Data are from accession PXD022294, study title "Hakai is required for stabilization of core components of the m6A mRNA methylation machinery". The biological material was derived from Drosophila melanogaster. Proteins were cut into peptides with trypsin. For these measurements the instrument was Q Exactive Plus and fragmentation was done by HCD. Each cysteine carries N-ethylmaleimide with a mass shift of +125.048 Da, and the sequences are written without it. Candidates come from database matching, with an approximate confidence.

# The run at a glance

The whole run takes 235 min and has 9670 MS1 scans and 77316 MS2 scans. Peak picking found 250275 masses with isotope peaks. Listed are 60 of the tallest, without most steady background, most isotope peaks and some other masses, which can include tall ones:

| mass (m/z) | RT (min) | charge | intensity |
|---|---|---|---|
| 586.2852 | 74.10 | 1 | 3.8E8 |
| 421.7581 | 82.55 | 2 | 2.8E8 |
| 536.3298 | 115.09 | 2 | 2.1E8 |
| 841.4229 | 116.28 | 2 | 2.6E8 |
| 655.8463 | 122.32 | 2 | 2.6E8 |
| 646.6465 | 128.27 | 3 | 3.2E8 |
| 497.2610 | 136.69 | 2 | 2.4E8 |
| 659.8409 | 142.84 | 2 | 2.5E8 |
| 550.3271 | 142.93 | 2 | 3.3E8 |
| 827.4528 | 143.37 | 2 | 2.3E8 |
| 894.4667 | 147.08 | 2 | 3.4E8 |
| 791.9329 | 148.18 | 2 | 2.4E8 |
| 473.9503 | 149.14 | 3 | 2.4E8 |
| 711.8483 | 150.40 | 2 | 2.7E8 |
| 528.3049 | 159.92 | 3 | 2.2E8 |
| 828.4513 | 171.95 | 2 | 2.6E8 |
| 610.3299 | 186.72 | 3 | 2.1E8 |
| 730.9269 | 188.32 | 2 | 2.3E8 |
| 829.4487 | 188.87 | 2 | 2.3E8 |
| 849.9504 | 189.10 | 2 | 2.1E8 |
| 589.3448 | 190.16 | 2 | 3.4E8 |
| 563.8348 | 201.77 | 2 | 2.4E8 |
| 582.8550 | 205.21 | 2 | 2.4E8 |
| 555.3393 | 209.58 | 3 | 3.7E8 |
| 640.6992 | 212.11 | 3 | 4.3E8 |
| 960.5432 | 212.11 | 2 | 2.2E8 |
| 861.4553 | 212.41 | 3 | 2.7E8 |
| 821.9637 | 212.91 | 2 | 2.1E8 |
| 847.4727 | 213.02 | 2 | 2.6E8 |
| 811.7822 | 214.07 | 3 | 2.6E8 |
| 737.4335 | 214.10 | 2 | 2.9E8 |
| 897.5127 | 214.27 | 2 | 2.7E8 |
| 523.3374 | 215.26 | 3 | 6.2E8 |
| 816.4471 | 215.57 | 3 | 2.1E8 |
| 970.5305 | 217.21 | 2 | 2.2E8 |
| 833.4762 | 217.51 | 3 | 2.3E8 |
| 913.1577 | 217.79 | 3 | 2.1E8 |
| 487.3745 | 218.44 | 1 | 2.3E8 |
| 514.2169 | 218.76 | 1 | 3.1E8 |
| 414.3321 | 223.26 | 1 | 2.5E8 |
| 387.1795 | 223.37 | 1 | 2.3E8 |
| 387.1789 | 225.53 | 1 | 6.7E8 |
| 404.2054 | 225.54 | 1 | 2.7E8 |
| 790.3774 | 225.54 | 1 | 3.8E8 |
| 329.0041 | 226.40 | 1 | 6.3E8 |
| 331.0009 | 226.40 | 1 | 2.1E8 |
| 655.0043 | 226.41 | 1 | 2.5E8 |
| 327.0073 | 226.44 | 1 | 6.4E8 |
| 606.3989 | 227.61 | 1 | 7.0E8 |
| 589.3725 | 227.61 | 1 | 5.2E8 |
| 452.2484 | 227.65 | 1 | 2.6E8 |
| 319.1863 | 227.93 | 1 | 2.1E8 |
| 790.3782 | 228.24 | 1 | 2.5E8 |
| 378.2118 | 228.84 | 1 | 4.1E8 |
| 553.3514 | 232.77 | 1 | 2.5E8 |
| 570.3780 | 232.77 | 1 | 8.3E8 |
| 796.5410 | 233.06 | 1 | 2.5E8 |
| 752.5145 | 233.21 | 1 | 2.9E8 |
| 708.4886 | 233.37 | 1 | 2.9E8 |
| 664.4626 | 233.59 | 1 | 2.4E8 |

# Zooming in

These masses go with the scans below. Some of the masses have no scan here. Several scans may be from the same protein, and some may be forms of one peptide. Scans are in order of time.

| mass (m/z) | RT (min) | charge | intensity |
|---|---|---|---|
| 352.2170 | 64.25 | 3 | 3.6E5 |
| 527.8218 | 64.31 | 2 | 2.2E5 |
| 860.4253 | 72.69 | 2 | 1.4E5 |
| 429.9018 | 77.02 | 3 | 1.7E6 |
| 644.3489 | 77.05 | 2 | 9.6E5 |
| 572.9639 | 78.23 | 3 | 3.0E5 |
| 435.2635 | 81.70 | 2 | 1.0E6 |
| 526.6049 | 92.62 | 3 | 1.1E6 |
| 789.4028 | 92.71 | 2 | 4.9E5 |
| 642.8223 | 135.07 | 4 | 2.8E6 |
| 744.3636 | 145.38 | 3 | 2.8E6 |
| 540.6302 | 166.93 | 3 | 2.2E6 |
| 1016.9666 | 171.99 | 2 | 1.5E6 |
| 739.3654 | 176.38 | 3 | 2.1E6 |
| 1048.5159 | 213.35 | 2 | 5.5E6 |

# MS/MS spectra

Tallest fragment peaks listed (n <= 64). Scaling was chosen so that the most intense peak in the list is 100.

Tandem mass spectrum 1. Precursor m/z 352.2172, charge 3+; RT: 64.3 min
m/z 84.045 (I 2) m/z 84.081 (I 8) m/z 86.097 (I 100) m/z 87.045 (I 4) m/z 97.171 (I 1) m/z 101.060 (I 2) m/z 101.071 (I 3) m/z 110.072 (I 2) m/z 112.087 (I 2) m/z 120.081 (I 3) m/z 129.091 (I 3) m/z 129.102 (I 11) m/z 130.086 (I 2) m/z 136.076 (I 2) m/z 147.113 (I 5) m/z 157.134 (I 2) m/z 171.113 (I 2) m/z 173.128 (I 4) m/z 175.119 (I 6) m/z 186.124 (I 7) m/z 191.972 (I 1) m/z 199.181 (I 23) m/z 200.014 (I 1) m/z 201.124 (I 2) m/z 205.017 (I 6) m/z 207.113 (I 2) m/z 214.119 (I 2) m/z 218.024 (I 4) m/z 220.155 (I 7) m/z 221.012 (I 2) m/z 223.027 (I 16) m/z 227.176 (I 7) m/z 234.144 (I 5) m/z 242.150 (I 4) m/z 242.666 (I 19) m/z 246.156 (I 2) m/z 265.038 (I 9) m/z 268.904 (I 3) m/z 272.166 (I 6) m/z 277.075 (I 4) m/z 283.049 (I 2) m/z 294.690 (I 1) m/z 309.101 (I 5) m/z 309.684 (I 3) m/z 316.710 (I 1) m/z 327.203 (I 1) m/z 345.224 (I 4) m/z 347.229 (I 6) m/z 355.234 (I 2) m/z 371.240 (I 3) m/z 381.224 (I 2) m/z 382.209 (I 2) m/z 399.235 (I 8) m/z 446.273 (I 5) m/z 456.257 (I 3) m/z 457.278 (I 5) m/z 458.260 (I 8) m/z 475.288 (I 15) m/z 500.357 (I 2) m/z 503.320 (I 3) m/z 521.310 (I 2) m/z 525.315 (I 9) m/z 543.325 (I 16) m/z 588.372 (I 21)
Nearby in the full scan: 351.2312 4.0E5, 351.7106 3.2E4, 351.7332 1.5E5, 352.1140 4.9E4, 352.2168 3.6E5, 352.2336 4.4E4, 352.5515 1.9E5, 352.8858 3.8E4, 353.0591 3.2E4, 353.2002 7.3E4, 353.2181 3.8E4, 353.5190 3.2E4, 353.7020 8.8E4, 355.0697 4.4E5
Peptide: GKNVLPTVAR
Chance of being right: 99%
From: Surfeit locus protein 4 homolog (Surf4, O18405)
Peaks accounted for: immonium L/I at 86.10, y5+ at 543.33, y5-H2O+ at 525.32, immonium K-NH3 at 84.08, b4+ at 399.24, b2+ at 186.12, y1+ at 175.12, y5++ at 272.17, y4+ at 446.27, y3+ at 345.22, a4+ at 371.24, b4-NH3+ at 382.21, immonium R-NH3 at 112.09, b4-H2O+ at 381.22, y2+ at 246.16, internal-NVL at 327.20

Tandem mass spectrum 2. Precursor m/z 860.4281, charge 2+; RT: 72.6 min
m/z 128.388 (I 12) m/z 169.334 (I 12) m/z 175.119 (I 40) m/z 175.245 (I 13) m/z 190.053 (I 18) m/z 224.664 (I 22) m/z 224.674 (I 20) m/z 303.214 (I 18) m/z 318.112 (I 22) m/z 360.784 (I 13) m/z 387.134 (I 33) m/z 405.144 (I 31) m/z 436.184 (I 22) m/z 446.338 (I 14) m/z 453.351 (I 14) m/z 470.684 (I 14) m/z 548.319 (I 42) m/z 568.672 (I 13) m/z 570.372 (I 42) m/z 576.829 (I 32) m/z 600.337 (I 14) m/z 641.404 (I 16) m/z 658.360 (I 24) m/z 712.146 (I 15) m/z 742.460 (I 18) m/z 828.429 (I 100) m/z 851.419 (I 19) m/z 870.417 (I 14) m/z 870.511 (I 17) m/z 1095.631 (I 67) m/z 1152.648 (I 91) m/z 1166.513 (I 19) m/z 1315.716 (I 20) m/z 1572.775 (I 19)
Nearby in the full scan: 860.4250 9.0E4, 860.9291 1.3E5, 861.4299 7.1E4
Peptide: [Acetyl]-M[Oxidation]QSYGPGAQTAPAVKR
Chance of being right: 99%
From: SD02261p (Trpml, Q9VW35)
Peaks accounted for: prec-CH4SO++ at 828.43, y12+ at 1152.65, y11+ at 1095.63, y11++ at 548.32, y5+ at 570.37, y1+ at 175.12, b3-H2O+ at 387.13, y12++ at 576.83, b3+ at 405.14, y13++ at 658.36, b2+ at 318.11, internal-QSYG at 436.18, y13+ at 1315.72, prec-H2O++ at 851.42, b1+ at 190.05, y2+ at 303.21, y7+ at 742.46, y8+ at 870.51, y6+ at 641.40

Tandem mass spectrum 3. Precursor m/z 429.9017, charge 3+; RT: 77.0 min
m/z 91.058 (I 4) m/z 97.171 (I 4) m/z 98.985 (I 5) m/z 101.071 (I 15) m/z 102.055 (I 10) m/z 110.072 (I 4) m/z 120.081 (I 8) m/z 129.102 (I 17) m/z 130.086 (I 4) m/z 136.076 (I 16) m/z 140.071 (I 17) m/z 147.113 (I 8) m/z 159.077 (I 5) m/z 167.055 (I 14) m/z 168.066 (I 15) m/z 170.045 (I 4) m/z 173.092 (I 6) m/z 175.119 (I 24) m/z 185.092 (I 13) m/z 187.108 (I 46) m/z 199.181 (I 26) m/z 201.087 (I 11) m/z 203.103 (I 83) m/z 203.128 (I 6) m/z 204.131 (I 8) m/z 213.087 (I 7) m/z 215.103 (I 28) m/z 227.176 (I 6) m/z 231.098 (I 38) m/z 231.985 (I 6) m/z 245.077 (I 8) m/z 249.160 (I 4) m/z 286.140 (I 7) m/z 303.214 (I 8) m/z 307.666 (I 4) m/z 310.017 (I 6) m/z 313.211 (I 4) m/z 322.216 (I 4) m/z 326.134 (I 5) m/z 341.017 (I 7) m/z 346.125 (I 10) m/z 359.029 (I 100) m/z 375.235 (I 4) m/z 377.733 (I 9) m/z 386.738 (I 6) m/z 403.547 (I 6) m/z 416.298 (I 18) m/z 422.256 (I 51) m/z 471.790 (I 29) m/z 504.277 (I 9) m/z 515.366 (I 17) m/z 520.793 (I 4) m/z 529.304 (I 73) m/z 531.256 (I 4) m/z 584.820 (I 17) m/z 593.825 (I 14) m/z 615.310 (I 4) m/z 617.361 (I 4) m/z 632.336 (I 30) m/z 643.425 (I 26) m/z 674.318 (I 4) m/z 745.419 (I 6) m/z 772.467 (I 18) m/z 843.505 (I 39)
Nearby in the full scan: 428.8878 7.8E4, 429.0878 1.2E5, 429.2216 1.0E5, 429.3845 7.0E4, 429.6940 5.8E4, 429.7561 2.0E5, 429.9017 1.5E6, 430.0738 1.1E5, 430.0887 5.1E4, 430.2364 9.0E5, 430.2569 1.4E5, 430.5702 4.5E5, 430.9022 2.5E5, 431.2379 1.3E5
Peptide: TEDVAEQVIKR
Chance of being right: 99%
From: Surfeit locus protein 4 homolog (Surf4, O18405)
Peaks accounted for: a2+ at 203.10, y9++ at 529.30, y7++ at 422.26, internal-DV-CO at 187.11, y7+ at 843.51, b2+ at 231.10, y8++ at 471.79, internal-DV at 215.10, y5+ at 643.43, y1+ at 175.12, y3+ at 416.30, y6+ at 772.47, y4+ at 515.37, y10-H2O++ at 584.82, immonium Q at 101.07, y10++ at 593.83, internal-AE at 201.09, b3+ at 346.13, immonium E at 102.06, y6-H2O++ at 377.73, y2+ at 303.21, internal-ED at 245.08, b2-H2O+ at 213.09, internal-DVA at 286.14, y6++ at 386.74, internal-AE-CO at 173.09, y5++ at 322.22, y9-NH3++ at 520.79

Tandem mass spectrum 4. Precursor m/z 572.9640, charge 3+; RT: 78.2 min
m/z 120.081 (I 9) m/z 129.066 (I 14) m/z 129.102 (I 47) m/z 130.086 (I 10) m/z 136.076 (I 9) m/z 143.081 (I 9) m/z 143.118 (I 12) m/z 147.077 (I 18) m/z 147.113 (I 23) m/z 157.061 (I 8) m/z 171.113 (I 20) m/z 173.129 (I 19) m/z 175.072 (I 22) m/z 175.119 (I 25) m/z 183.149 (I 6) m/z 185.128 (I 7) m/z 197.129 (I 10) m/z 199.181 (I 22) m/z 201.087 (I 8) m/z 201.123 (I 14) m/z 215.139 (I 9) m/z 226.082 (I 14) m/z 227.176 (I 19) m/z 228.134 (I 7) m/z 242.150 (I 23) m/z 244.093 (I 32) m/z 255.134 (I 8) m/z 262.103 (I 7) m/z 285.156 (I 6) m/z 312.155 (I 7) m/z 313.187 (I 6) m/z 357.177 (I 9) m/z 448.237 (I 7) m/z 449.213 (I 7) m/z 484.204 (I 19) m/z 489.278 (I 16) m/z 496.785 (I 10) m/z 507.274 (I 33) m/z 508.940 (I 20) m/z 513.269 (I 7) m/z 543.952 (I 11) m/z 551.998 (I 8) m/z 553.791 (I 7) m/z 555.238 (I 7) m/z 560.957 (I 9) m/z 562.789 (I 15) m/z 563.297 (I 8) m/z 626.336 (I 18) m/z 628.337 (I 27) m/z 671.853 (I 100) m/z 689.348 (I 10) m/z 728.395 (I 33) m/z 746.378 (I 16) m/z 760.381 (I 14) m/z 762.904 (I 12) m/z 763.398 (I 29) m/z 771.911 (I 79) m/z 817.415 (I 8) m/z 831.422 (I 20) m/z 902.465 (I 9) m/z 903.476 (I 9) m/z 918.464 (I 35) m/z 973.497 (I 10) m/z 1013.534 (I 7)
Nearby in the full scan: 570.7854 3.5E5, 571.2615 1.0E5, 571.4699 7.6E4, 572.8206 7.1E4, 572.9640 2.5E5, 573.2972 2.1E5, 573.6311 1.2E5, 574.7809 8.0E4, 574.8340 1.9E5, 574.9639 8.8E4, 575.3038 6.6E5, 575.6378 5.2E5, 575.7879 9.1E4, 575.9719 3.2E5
Peptide: SSSLSLEHLHHSLNR
Chance of being right: 99%
From: Blue cheese (bchs, Q9VML2)
Peaks accounted for: y11++ at 671.85, y13++ at 771.91, y12++ at 728.40, y8++ at 507.27, b3-H2O+ at 244.09, y6+ at 763.40, y10++ at 628.34, y1+ at 175.12, b2+ at 175.07, internal-SL-CO at 173.13, a2+ at 147.08, y5+ at 626.34, y4+ at 489.28, y9-H2O++ at 562.79, internal-SL at 201.12, y13-H2O++ at 762.90, y14+++ at 543.95, b4-H2O+ at 357.18, b2-H2O+ at 157.06, internal-LN at 228.13, y8+ at 1013.53, b3+ at 262.10

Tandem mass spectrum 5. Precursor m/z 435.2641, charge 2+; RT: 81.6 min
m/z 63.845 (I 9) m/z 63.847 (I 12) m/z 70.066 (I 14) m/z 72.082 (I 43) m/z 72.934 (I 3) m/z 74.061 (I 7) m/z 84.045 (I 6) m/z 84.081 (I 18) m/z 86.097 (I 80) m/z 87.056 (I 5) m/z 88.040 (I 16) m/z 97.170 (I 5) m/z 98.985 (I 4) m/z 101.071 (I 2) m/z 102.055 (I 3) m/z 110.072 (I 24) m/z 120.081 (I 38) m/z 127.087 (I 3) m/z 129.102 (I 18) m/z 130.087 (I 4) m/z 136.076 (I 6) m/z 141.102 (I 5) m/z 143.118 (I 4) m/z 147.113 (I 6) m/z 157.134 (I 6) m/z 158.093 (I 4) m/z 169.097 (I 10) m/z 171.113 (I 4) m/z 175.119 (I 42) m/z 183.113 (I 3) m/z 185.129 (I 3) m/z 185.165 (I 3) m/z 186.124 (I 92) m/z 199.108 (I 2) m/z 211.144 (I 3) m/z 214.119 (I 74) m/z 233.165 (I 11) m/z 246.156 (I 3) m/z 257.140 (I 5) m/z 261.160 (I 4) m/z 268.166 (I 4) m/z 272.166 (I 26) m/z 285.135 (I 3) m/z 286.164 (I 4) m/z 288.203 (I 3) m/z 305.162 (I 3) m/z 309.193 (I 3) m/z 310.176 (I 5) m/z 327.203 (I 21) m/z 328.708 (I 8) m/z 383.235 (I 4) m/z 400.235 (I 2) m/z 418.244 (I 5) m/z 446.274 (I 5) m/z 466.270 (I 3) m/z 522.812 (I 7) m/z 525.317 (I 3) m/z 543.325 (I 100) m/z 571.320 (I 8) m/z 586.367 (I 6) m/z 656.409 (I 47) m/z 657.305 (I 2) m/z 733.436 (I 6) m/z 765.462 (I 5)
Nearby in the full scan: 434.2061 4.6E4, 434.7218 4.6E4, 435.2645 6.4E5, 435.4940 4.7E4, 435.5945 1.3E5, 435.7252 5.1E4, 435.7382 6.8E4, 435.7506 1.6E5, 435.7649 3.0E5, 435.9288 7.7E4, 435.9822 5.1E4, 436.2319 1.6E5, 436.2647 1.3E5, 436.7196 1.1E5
Against scan 1, the neutral mass is about 185.12 Da lighter. Shared peaks include scan 1's y1+, y2+, y4+, y5+ and y5++. Shifted by that mass: that scan's b4+ to 214.12 (b2+ here).
Peptide: NVLPTVAR
Chance of being right: 95%
From: Surfeit locus protein 4 homolog (Surf4, O18405)
Peaks accounted for: y5+ at 543.33, a2+ at 186.12, immonium L/I at 86.10, b2+ at 214.12, y6+ at 656.41, immonium V at 72.08, y1+ at 175.12, y5++ at 272.17, b3+ at 327.20, immonium P at 70.07, y6++ at 328.71, immonium T at 74.06, y4+ at 446.27, b3-NH3+ at 310.18, a1+ at 87.06, internal-VA at 171.11, y1-NH3+ at 158.09, internal-VA-CO at 143.12, y5-H2O+ at 525.32, y2+ at 246.16, b3-H2O+ at 309.19, internal-LP at 211.14, internal-PT at 199.11

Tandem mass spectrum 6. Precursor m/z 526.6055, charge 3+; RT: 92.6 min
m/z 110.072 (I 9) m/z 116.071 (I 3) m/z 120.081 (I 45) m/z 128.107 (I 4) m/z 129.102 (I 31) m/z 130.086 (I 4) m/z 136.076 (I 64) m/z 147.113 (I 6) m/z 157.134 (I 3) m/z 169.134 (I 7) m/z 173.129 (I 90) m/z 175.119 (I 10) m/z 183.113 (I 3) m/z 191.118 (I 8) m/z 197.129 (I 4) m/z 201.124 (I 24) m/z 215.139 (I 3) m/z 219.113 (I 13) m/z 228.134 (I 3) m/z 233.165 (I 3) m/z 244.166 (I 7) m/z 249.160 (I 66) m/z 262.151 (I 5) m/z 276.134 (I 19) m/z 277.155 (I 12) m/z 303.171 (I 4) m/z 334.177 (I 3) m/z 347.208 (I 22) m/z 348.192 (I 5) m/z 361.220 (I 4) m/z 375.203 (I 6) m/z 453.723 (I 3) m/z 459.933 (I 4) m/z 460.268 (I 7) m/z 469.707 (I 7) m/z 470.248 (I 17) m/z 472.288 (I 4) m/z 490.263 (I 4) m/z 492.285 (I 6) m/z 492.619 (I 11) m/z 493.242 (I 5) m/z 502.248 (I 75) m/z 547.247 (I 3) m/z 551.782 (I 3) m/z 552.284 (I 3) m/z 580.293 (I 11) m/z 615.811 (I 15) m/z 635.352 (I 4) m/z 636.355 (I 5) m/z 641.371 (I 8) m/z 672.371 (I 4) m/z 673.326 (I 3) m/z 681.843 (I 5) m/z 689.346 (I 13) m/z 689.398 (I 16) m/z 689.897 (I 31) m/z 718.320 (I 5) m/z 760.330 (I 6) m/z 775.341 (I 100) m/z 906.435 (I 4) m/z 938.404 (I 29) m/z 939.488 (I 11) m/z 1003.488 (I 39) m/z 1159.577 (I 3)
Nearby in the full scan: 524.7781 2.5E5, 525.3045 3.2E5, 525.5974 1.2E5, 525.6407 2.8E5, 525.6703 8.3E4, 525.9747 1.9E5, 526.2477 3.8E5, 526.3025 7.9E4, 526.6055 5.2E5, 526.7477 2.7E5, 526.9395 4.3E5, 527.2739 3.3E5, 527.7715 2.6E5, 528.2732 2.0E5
Peptide: SLFAGVPSM[Oxidation]GENKPK
Chance of being right: 99%
From: Surfeit locus protein 4 homolog (Surf4, O18405)
Peaks accounted for: a2+ at 173.13, y9++ at 502.25, immonium F at 120.08, y9+ at 1003.49, y1-H2O+ at 129.10, b2+ at 201.12, internal-FAG at 276.13, y9-CH4SO++ at 470.25, y12++ at 615.81, y13++ at 689.35, y9-CH4SO+ at 939.49, y11++ at 580.29, y2+ at 244.17, y1+ at 147.11, internal-FAGV at 375.20, b3+ at 348.19, y9-H2O++ at 493.24, y1-NH3+ at 130.09, b9+ at 906.44, b7+ at 672.37, internal-AGV at 228.13, y10++ isotope at 552.28, y10++ at 551.78, y8++ at 453.72, b2-H2O+ at 183.11, y11+ at 1159.58

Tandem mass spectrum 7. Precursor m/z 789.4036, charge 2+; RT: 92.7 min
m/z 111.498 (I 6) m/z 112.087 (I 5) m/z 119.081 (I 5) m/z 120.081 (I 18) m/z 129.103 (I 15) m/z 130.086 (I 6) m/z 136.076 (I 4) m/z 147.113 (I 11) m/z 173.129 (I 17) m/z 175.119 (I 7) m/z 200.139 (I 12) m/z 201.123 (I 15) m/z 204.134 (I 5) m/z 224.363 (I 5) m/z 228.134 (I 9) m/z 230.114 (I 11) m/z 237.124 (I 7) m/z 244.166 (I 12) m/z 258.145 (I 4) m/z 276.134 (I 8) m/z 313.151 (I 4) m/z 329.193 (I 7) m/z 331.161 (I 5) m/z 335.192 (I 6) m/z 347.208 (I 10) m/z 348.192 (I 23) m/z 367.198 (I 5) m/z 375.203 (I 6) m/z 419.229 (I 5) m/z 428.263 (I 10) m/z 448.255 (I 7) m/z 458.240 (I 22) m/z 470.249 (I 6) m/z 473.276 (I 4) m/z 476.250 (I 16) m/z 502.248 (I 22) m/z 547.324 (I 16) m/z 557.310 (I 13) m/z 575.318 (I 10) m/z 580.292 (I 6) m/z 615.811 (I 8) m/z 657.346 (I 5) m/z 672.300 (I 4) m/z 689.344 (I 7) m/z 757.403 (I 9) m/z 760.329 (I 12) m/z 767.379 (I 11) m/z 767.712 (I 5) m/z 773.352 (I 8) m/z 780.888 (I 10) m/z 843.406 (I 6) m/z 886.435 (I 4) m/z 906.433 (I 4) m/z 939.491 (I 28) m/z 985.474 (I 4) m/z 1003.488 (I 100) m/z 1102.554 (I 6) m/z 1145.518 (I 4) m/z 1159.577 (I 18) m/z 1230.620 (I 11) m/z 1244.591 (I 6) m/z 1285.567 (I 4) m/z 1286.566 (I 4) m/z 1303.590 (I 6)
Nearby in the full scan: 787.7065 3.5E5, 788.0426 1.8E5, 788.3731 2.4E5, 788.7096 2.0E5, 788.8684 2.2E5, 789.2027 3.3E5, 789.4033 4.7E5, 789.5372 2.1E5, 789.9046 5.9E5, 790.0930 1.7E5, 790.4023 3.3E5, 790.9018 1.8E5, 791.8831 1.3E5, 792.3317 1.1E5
The same neutral mass as scan 6, in a different charge state and at about the same time. Recurring here: that scan's y1+, y2+, y9+, y9++, y11+, y11++, y12++ and y13++.
Peptide: SLFAGVPSM[Oxidation]GENKPK
Chance of being right: 99%
From: Surfeit locus protein 4 homolog (Surf4, O18405)
Peaks accounted for: y9+ at 1003.49, y9-CH4SO+ at 939.49, b3+ at 348.19, y9++ at 502.25, b5-H2O+ at 458.24, immonium F at 120.08, y11+ at 1159.58, a2+ at 173.13, b5+ at 476.25, a6+ at 547.32, b2+ at 201.12, y1-H2O+ at 129.10, b6-H2O+ at 557.31, y2+ at 244.17, y1+ at 147.11, y12+ at 1230.62, b6+ at 575.32, prec-NH3++ at 780.89, internal-AGV at 228.13, prec-CH4SO++ at 757.40, y12++ at 615.81, internal-FAG at 276.13, a5+ at 448.26, y13++ at 689.34, internal-FAGV at 375.20, y11++ at 580.29, y9-CH4SO++ at 470.25, y10+ at 1102.55, y1-NH3+ at 130.09, b4+ at 419.23, y13-CH4SO++ at 657.35, b9+ at 906.43, y9-H2O+ at 985.47

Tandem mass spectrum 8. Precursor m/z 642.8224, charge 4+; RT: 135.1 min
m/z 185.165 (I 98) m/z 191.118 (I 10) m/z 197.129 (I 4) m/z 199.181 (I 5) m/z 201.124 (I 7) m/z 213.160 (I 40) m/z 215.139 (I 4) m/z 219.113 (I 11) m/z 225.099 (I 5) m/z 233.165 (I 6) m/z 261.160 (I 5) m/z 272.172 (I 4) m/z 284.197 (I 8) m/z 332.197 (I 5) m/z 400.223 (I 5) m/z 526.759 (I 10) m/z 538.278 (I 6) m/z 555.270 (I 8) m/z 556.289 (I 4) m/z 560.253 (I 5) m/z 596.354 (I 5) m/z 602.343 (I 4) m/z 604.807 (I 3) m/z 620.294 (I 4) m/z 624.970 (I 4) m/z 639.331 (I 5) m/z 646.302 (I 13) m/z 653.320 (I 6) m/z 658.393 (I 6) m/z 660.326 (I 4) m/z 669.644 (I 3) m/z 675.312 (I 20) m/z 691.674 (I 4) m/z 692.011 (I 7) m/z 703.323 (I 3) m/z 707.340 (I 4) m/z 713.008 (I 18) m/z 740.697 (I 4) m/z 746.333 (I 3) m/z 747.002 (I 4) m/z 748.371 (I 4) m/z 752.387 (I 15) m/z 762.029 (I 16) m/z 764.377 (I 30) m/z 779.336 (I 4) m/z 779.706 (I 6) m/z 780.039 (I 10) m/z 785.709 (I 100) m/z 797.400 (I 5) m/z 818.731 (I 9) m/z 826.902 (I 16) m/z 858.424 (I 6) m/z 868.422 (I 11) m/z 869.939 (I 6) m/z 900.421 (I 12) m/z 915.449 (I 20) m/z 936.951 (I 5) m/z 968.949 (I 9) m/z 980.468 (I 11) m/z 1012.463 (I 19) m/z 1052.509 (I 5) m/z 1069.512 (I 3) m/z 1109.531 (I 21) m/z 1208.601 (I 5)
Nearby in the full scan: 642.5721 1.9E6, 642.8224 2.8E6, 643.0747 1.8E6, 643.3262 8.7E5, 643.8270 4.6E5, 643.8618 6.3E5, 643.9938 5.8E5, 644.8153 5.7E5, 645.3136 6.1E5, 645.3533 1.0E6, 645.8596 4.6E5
Peptide: LVAFISHM[Oxidation]GTSAQVGHYVCHIR isolated at M+1
Chance of being right: 99%
From: Ubiquitin carboxyl-terminal hydrolase (Usp5, Q9VZU7)
Peaks accounted for: y20+++ at 785.71, a2+ at 185.17, b2+ at 213.16, y8+ at 1109.53, y6+ at 915.45, y17+++ at 675.31, y17++ at 1012.46, y18+++ at 713.01, y19+++ at 762.03, y5+ at 752.39, y16+++ at 646.30, y15++ at 900.42, y17-CH4SO++ at 980.47, internal-AF at 219.11, y15-CH4SO++ at 868.42, y7++ at 526.76, internal-AF-CO at 191.12, y21+++ at 818.73, y16++ at 968.95, y8++ at 555.27, b3+ at 284.20, internal-IS at 201.12, y4+ at 653.32, internal-FI-CO at 233.17, y16-CH4SO++ at 936.95, y7+ at 1052.51, internal-FI at 261.16, internal-SH at 225.10, y9+ at 1208.60, internal-AFI at 332.20, y10-NH3++ at 660.33, y9++ at 604.81

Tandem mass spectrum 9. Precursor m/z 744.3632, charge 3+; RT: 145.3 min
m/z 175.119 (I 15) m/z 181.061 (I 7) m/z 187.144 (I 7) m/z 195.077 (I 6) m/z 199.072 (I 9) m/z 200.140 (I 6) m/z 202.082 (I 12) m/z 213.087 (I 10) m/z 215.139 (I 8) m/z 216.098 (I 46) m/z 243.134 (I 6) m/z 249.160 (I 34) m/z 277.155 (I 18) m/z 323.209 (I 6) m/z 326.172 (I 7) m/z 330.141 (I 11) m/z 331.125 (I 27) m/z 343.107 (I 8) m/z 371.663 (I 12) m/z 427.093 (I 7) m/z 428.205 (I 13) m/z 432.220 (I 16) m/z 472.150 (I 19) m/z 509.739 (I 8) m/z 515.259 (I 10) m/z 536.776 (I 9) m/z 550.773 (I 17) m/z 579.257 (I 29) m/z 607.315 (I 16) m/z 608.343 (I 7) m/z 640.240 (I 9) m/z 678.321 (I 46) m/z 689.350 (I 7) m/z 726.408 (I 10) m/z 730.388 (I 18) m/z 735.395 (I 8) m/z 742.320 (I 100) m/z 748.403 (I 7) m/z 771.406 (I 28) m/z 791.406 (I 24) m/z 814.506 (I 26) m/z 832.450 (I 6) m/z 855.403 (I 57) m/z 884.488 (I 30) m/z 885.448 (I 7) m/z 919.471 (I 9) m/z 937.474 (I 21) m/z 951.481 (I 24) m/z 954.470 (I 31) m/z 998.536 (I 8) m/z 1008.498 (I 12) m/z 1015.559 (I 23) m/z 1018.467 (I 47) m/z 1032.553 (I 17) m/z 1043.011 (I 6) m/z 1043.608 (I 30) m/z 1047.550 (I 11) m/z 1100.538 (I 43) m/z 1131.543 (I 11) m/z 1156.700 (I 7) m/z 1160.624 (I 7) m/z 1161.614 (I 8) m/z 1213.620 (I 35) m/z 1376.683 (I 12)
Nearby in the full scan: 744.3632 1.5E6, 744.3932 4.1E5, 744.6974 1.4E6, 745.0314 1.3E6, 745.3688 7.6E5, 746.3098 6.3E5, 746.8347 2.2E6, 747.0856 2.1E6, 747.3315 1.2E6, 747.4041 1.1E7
Peptide: SQNPPKDLGYLYLYM[Oxidation]REQ
Chance of being right: 99%
From: Ubiquitin carboxyl-terminal hydrolase (Usp5, Q9VZU7)
Peaks accounted for: y5+ at 742.32, y6+ at 855.40, y7+ at 1018.47, y5-CH4SO+ at 678.32, b2+ at 216.10, b10+ at 1100.54, b11+ at 1213.62, internal-YL-CO at 249.16, y7-CH4SO+ at 954.47, y4+ at 579.26, y6-CH4SO+ at 791.41, y15++ at 951.48, b9+ at 937.47, internal-YL at 277.16, b10++ at 550.77, y3+ at 432.22, b11++ at 607.32, y6++ at 428.21, b12+ at 1376.68, y5++ at 371.66, y16++ at 1008.50, b3+ at 330.14, y8+ at 1131.54, y4-CH4SO+ at 515.26, b9-H2O+ at 919.47, b2-NH3+ at 199.07, y7++ at 509.74, internal-PPKDLG at 608.34, internal-PPK at 323.21, b17++ at 1043.01

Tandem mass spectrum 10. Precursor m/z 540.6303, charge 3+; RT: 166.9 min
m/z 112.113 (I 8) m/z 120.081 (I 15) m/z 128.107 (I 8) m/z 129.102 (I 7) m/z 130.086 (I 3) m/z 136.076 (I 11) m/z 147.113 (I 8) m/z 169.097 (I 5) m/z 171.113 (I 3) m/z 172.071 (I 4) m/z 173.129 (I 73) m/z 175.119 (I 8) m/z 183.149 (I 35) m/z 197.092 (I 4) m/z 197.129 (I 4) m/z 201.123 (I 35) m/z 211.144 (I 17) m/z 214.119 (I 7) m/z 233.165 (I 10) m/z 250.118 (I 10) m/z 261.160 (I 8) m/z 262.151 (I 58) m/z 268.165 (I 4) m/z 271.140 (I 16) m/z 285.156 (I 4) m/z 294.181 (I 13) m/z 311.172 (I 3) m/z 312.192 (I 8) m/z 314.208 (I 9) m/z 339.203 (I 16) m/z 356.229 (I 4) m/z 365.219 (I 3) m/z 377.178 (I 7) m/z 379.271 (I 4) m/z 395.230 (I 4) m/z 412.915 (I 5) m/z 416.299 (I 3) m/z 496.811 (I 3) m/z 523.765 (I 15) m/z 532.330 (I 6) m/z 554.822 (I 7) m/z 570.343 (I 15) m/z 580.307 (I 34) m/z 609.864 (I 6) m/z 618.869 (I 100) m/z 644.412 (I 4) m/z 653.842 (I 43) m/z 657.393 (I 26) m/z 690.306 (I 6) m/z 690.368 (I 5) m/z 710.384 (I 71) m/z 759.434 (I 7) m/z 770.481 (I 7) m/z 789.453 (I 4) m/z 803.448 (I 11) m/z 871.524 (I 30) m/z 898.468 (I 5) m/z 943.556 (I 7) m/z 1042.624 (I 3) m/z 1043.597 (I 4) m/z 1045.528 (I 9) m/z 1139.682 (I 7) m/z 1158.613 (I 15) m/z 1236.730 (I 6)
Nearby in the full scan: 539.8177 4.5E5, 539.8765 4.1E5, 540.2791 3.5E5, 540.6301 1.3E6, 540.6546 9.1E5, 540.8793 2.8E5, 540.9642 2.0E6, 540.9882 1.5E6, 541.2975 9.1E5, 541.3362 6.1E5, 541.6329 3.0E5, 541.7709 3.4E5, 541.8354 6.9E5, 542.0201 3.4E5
Peptide: SILFLLSRPTDDSR
Chance of being right: 99%
From: Blue cheese (bchs, Q9VML2)
Peaks accounted for: a2+ at 173.13, y12++ at 710.38, y2+ at 262.15, y11++ at 653.84, b2+ at 201.12, y10++ at 580.31, immonium F at 120.08, y9++ at 523.77, internal-LF-CO at 233.17, b3+ at 314.21, internal-LF at 261.16, y1+ at 175.12, y3+ at 377.18, y6+ at 690.31
Likely co-fragmented peptide: VNGLPPVAIDLDRIK [z=3] - y1+ at 147.11, b2+ at 214.12, b3+ at 271.14, y3+ at 416.30, y5+ at 644.41, y6+ at 759.43, y8+ at 943.56, y9+ at 1042.62, y10+ at 1139.68, y11+ at 1236.73

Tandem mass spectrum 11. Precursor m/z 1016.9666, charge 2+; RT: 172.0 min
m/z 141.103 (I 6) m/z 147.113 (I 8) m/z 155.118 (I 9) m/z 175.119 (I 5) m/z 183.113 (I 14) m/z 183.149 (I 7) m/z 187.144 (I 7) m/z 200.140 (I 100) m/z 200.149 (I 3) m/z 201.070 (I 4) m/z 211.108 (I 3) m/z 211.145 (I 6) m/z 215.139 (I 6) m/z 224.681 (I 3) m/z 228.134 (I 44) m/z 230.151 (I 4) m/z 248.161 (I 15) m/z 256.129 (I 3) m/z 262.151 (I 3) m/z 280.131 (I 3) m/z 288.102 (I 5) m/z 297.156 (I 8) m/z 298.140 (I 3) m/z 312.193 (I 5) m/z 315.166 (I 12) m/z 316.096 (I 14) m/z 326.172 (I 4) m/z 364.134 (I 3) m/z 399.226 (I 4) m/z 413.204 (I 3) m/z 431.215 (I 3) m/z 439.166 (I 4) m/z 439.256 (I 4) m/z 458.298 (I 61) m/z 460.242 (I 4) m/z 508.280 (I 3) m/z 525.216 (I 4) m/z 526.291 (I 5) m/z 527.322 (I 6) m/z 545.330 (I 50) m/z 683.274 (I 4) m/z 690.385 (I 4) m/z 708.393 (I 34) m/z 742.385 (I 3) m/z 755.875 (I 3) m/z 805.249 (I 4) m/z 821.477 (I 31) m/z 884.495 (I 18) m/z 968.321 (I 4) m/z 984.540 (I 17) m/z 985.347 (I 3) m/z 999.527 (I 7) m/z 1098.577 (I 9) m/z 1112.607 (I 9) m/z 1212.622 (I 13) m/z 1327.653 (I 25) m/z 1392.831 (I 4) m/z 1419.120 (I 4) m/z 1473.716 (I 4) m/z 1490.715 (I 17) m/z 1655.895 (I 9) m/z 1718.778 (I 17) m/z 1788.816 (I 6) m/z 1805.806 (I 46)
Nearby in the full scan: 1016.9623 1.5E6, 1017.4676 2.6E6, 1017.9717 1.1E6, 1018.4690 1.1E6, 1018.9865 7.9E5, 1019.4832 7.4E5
Peptide: not identified

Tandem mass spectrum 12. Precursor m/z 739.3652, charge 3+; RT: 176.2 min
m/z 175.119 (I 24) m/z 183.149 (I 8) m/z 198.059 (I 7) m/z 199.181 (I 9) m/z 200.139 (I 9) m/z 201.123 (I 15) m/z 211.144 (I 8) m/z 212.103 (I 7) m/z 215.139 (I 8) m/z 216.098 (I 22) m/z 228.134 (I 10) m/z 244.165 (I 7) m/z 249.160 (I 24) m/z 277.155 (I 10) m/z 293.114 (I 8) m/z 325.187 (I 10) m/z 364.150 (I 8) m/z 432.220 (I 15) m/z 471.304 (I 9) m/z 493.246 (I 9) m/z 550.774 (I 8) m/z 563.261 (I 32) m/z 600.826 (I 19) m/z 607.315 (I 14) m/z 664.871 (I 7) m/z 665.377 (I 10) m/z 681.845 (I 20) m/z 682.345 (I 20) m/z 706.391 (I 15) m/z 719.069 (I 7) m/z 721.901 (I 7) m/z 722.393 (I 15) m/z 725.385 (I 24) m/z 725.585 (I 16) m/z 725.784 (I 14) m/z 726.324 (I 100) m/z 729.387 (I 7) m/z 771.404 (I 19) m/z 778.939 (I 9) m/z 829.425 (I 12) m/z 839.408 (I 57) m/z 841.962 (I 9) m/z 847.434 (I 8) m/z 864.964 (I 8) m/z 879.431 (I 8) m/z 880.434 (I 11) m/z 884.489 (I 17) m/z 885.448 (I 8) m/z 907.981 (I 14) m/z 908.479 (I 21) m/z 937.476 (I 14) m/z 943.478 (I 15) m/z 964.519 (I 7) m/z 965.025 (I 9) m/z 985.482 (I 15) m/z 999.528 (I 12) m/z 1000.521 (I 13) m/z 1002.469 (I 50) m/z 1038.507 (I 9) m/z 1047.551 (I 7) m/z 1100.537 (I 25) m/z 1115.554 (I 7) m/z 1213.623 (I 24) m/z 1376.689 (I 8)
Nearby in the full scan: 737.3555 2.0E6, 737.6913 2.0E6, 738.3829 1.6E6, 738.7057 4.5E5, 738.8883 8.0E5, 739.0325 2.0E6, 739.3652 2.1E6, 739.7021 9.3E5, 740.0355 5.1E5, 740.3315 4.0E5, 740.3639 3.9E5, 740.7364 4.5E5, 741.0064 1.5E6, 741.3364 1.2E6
Peptide: SQNPPKDLGYLYLYMREQ isolated at M+1
Chance of being right: 99%
From: Ubiquitin carboxyl-terminal hydrolase (Usp5, Q9VZU7)
Peaks accounted for: y5+ at 726.32, y6+ at 839.41, y7+ at 1002.47, y4+ at 563.26, b10+ at 1100.54, b11+ at 1213.62, internal-YL-CO at 249.16, b2+ at 216.10, y15++ at 943.48, y3+ at 432.22, b9+ at 937.48, b11++ at 607.32, internal-YL at 277.16, b10++ at 550.77, b12+ at 1376.69, y8+ at 1115.55, internal-NP at 212.10

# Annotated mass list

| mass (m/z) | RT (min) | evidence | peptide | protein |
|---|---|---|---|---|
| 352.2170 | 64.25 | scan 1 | GKNVLPTVAR | Surf4 |
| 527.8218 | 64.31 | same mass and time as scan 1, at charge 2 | GKNVLPTVAR | Surf4 |
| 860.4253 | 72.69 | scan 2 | [Acetyl]-M[Oxidation]QSYGPGAQTAPAVKR | Trpml |
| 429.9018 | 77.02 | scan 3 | TEDVAEQVIKR | Surf4 |
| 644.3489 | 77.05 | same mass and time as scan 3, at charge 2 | TEDVAEQVIKR | Surf4 |
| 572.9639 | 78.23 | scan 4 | SSSLSLEHLHHSLNR | bchs |
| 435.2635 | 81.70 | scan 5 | NVLPTVAR | Surf4 |
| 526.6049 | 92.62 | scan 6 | SLFAGVPSM[Oxidation]GENKPK | Surf4 |
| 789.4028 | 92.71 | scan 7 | SLFAGVPSM[Oxidation]GENKPK | Surf4 |
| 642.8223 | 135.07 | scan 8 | LVAFISHM[Oxidation]GTSAQVGHYVCHIR isolated at M+1 | Usp5 |
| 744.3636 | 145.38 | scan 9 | SQNPPKDLGYLYLYM[Oxidation]REQ | Usp5 |
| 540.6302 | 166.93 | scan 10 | SILFLLSRPTDDSR | bchs |
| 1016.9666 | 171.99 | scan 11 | unassigned | - |
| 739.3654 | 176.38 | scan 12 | SQNPPKDLGYLYLYMREQ isolated at M+1 | Usp5 |
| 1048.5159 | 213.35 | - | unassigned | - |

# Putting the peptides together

- Scans 1, 3, 5, 6 and 7: 4 peptides of Surfeit locus protein 4 homolog (Surf4, O18405). These scans cover residues 11-31 and 141-155 of its 270 residues.
- Scans 4 and 10: 2 peptides of Blue cheese (bchs, Q9VML2). These scans cover residues 2035-2063 of its 3489 residues.
- Scans 8, 9 and 12: 2 peptides of Ubiquitin carboxyl-terminal hydrolase (Usp5, Q9VZU7). These scans cover residues 773-794 and 810-827 of its 827 residues.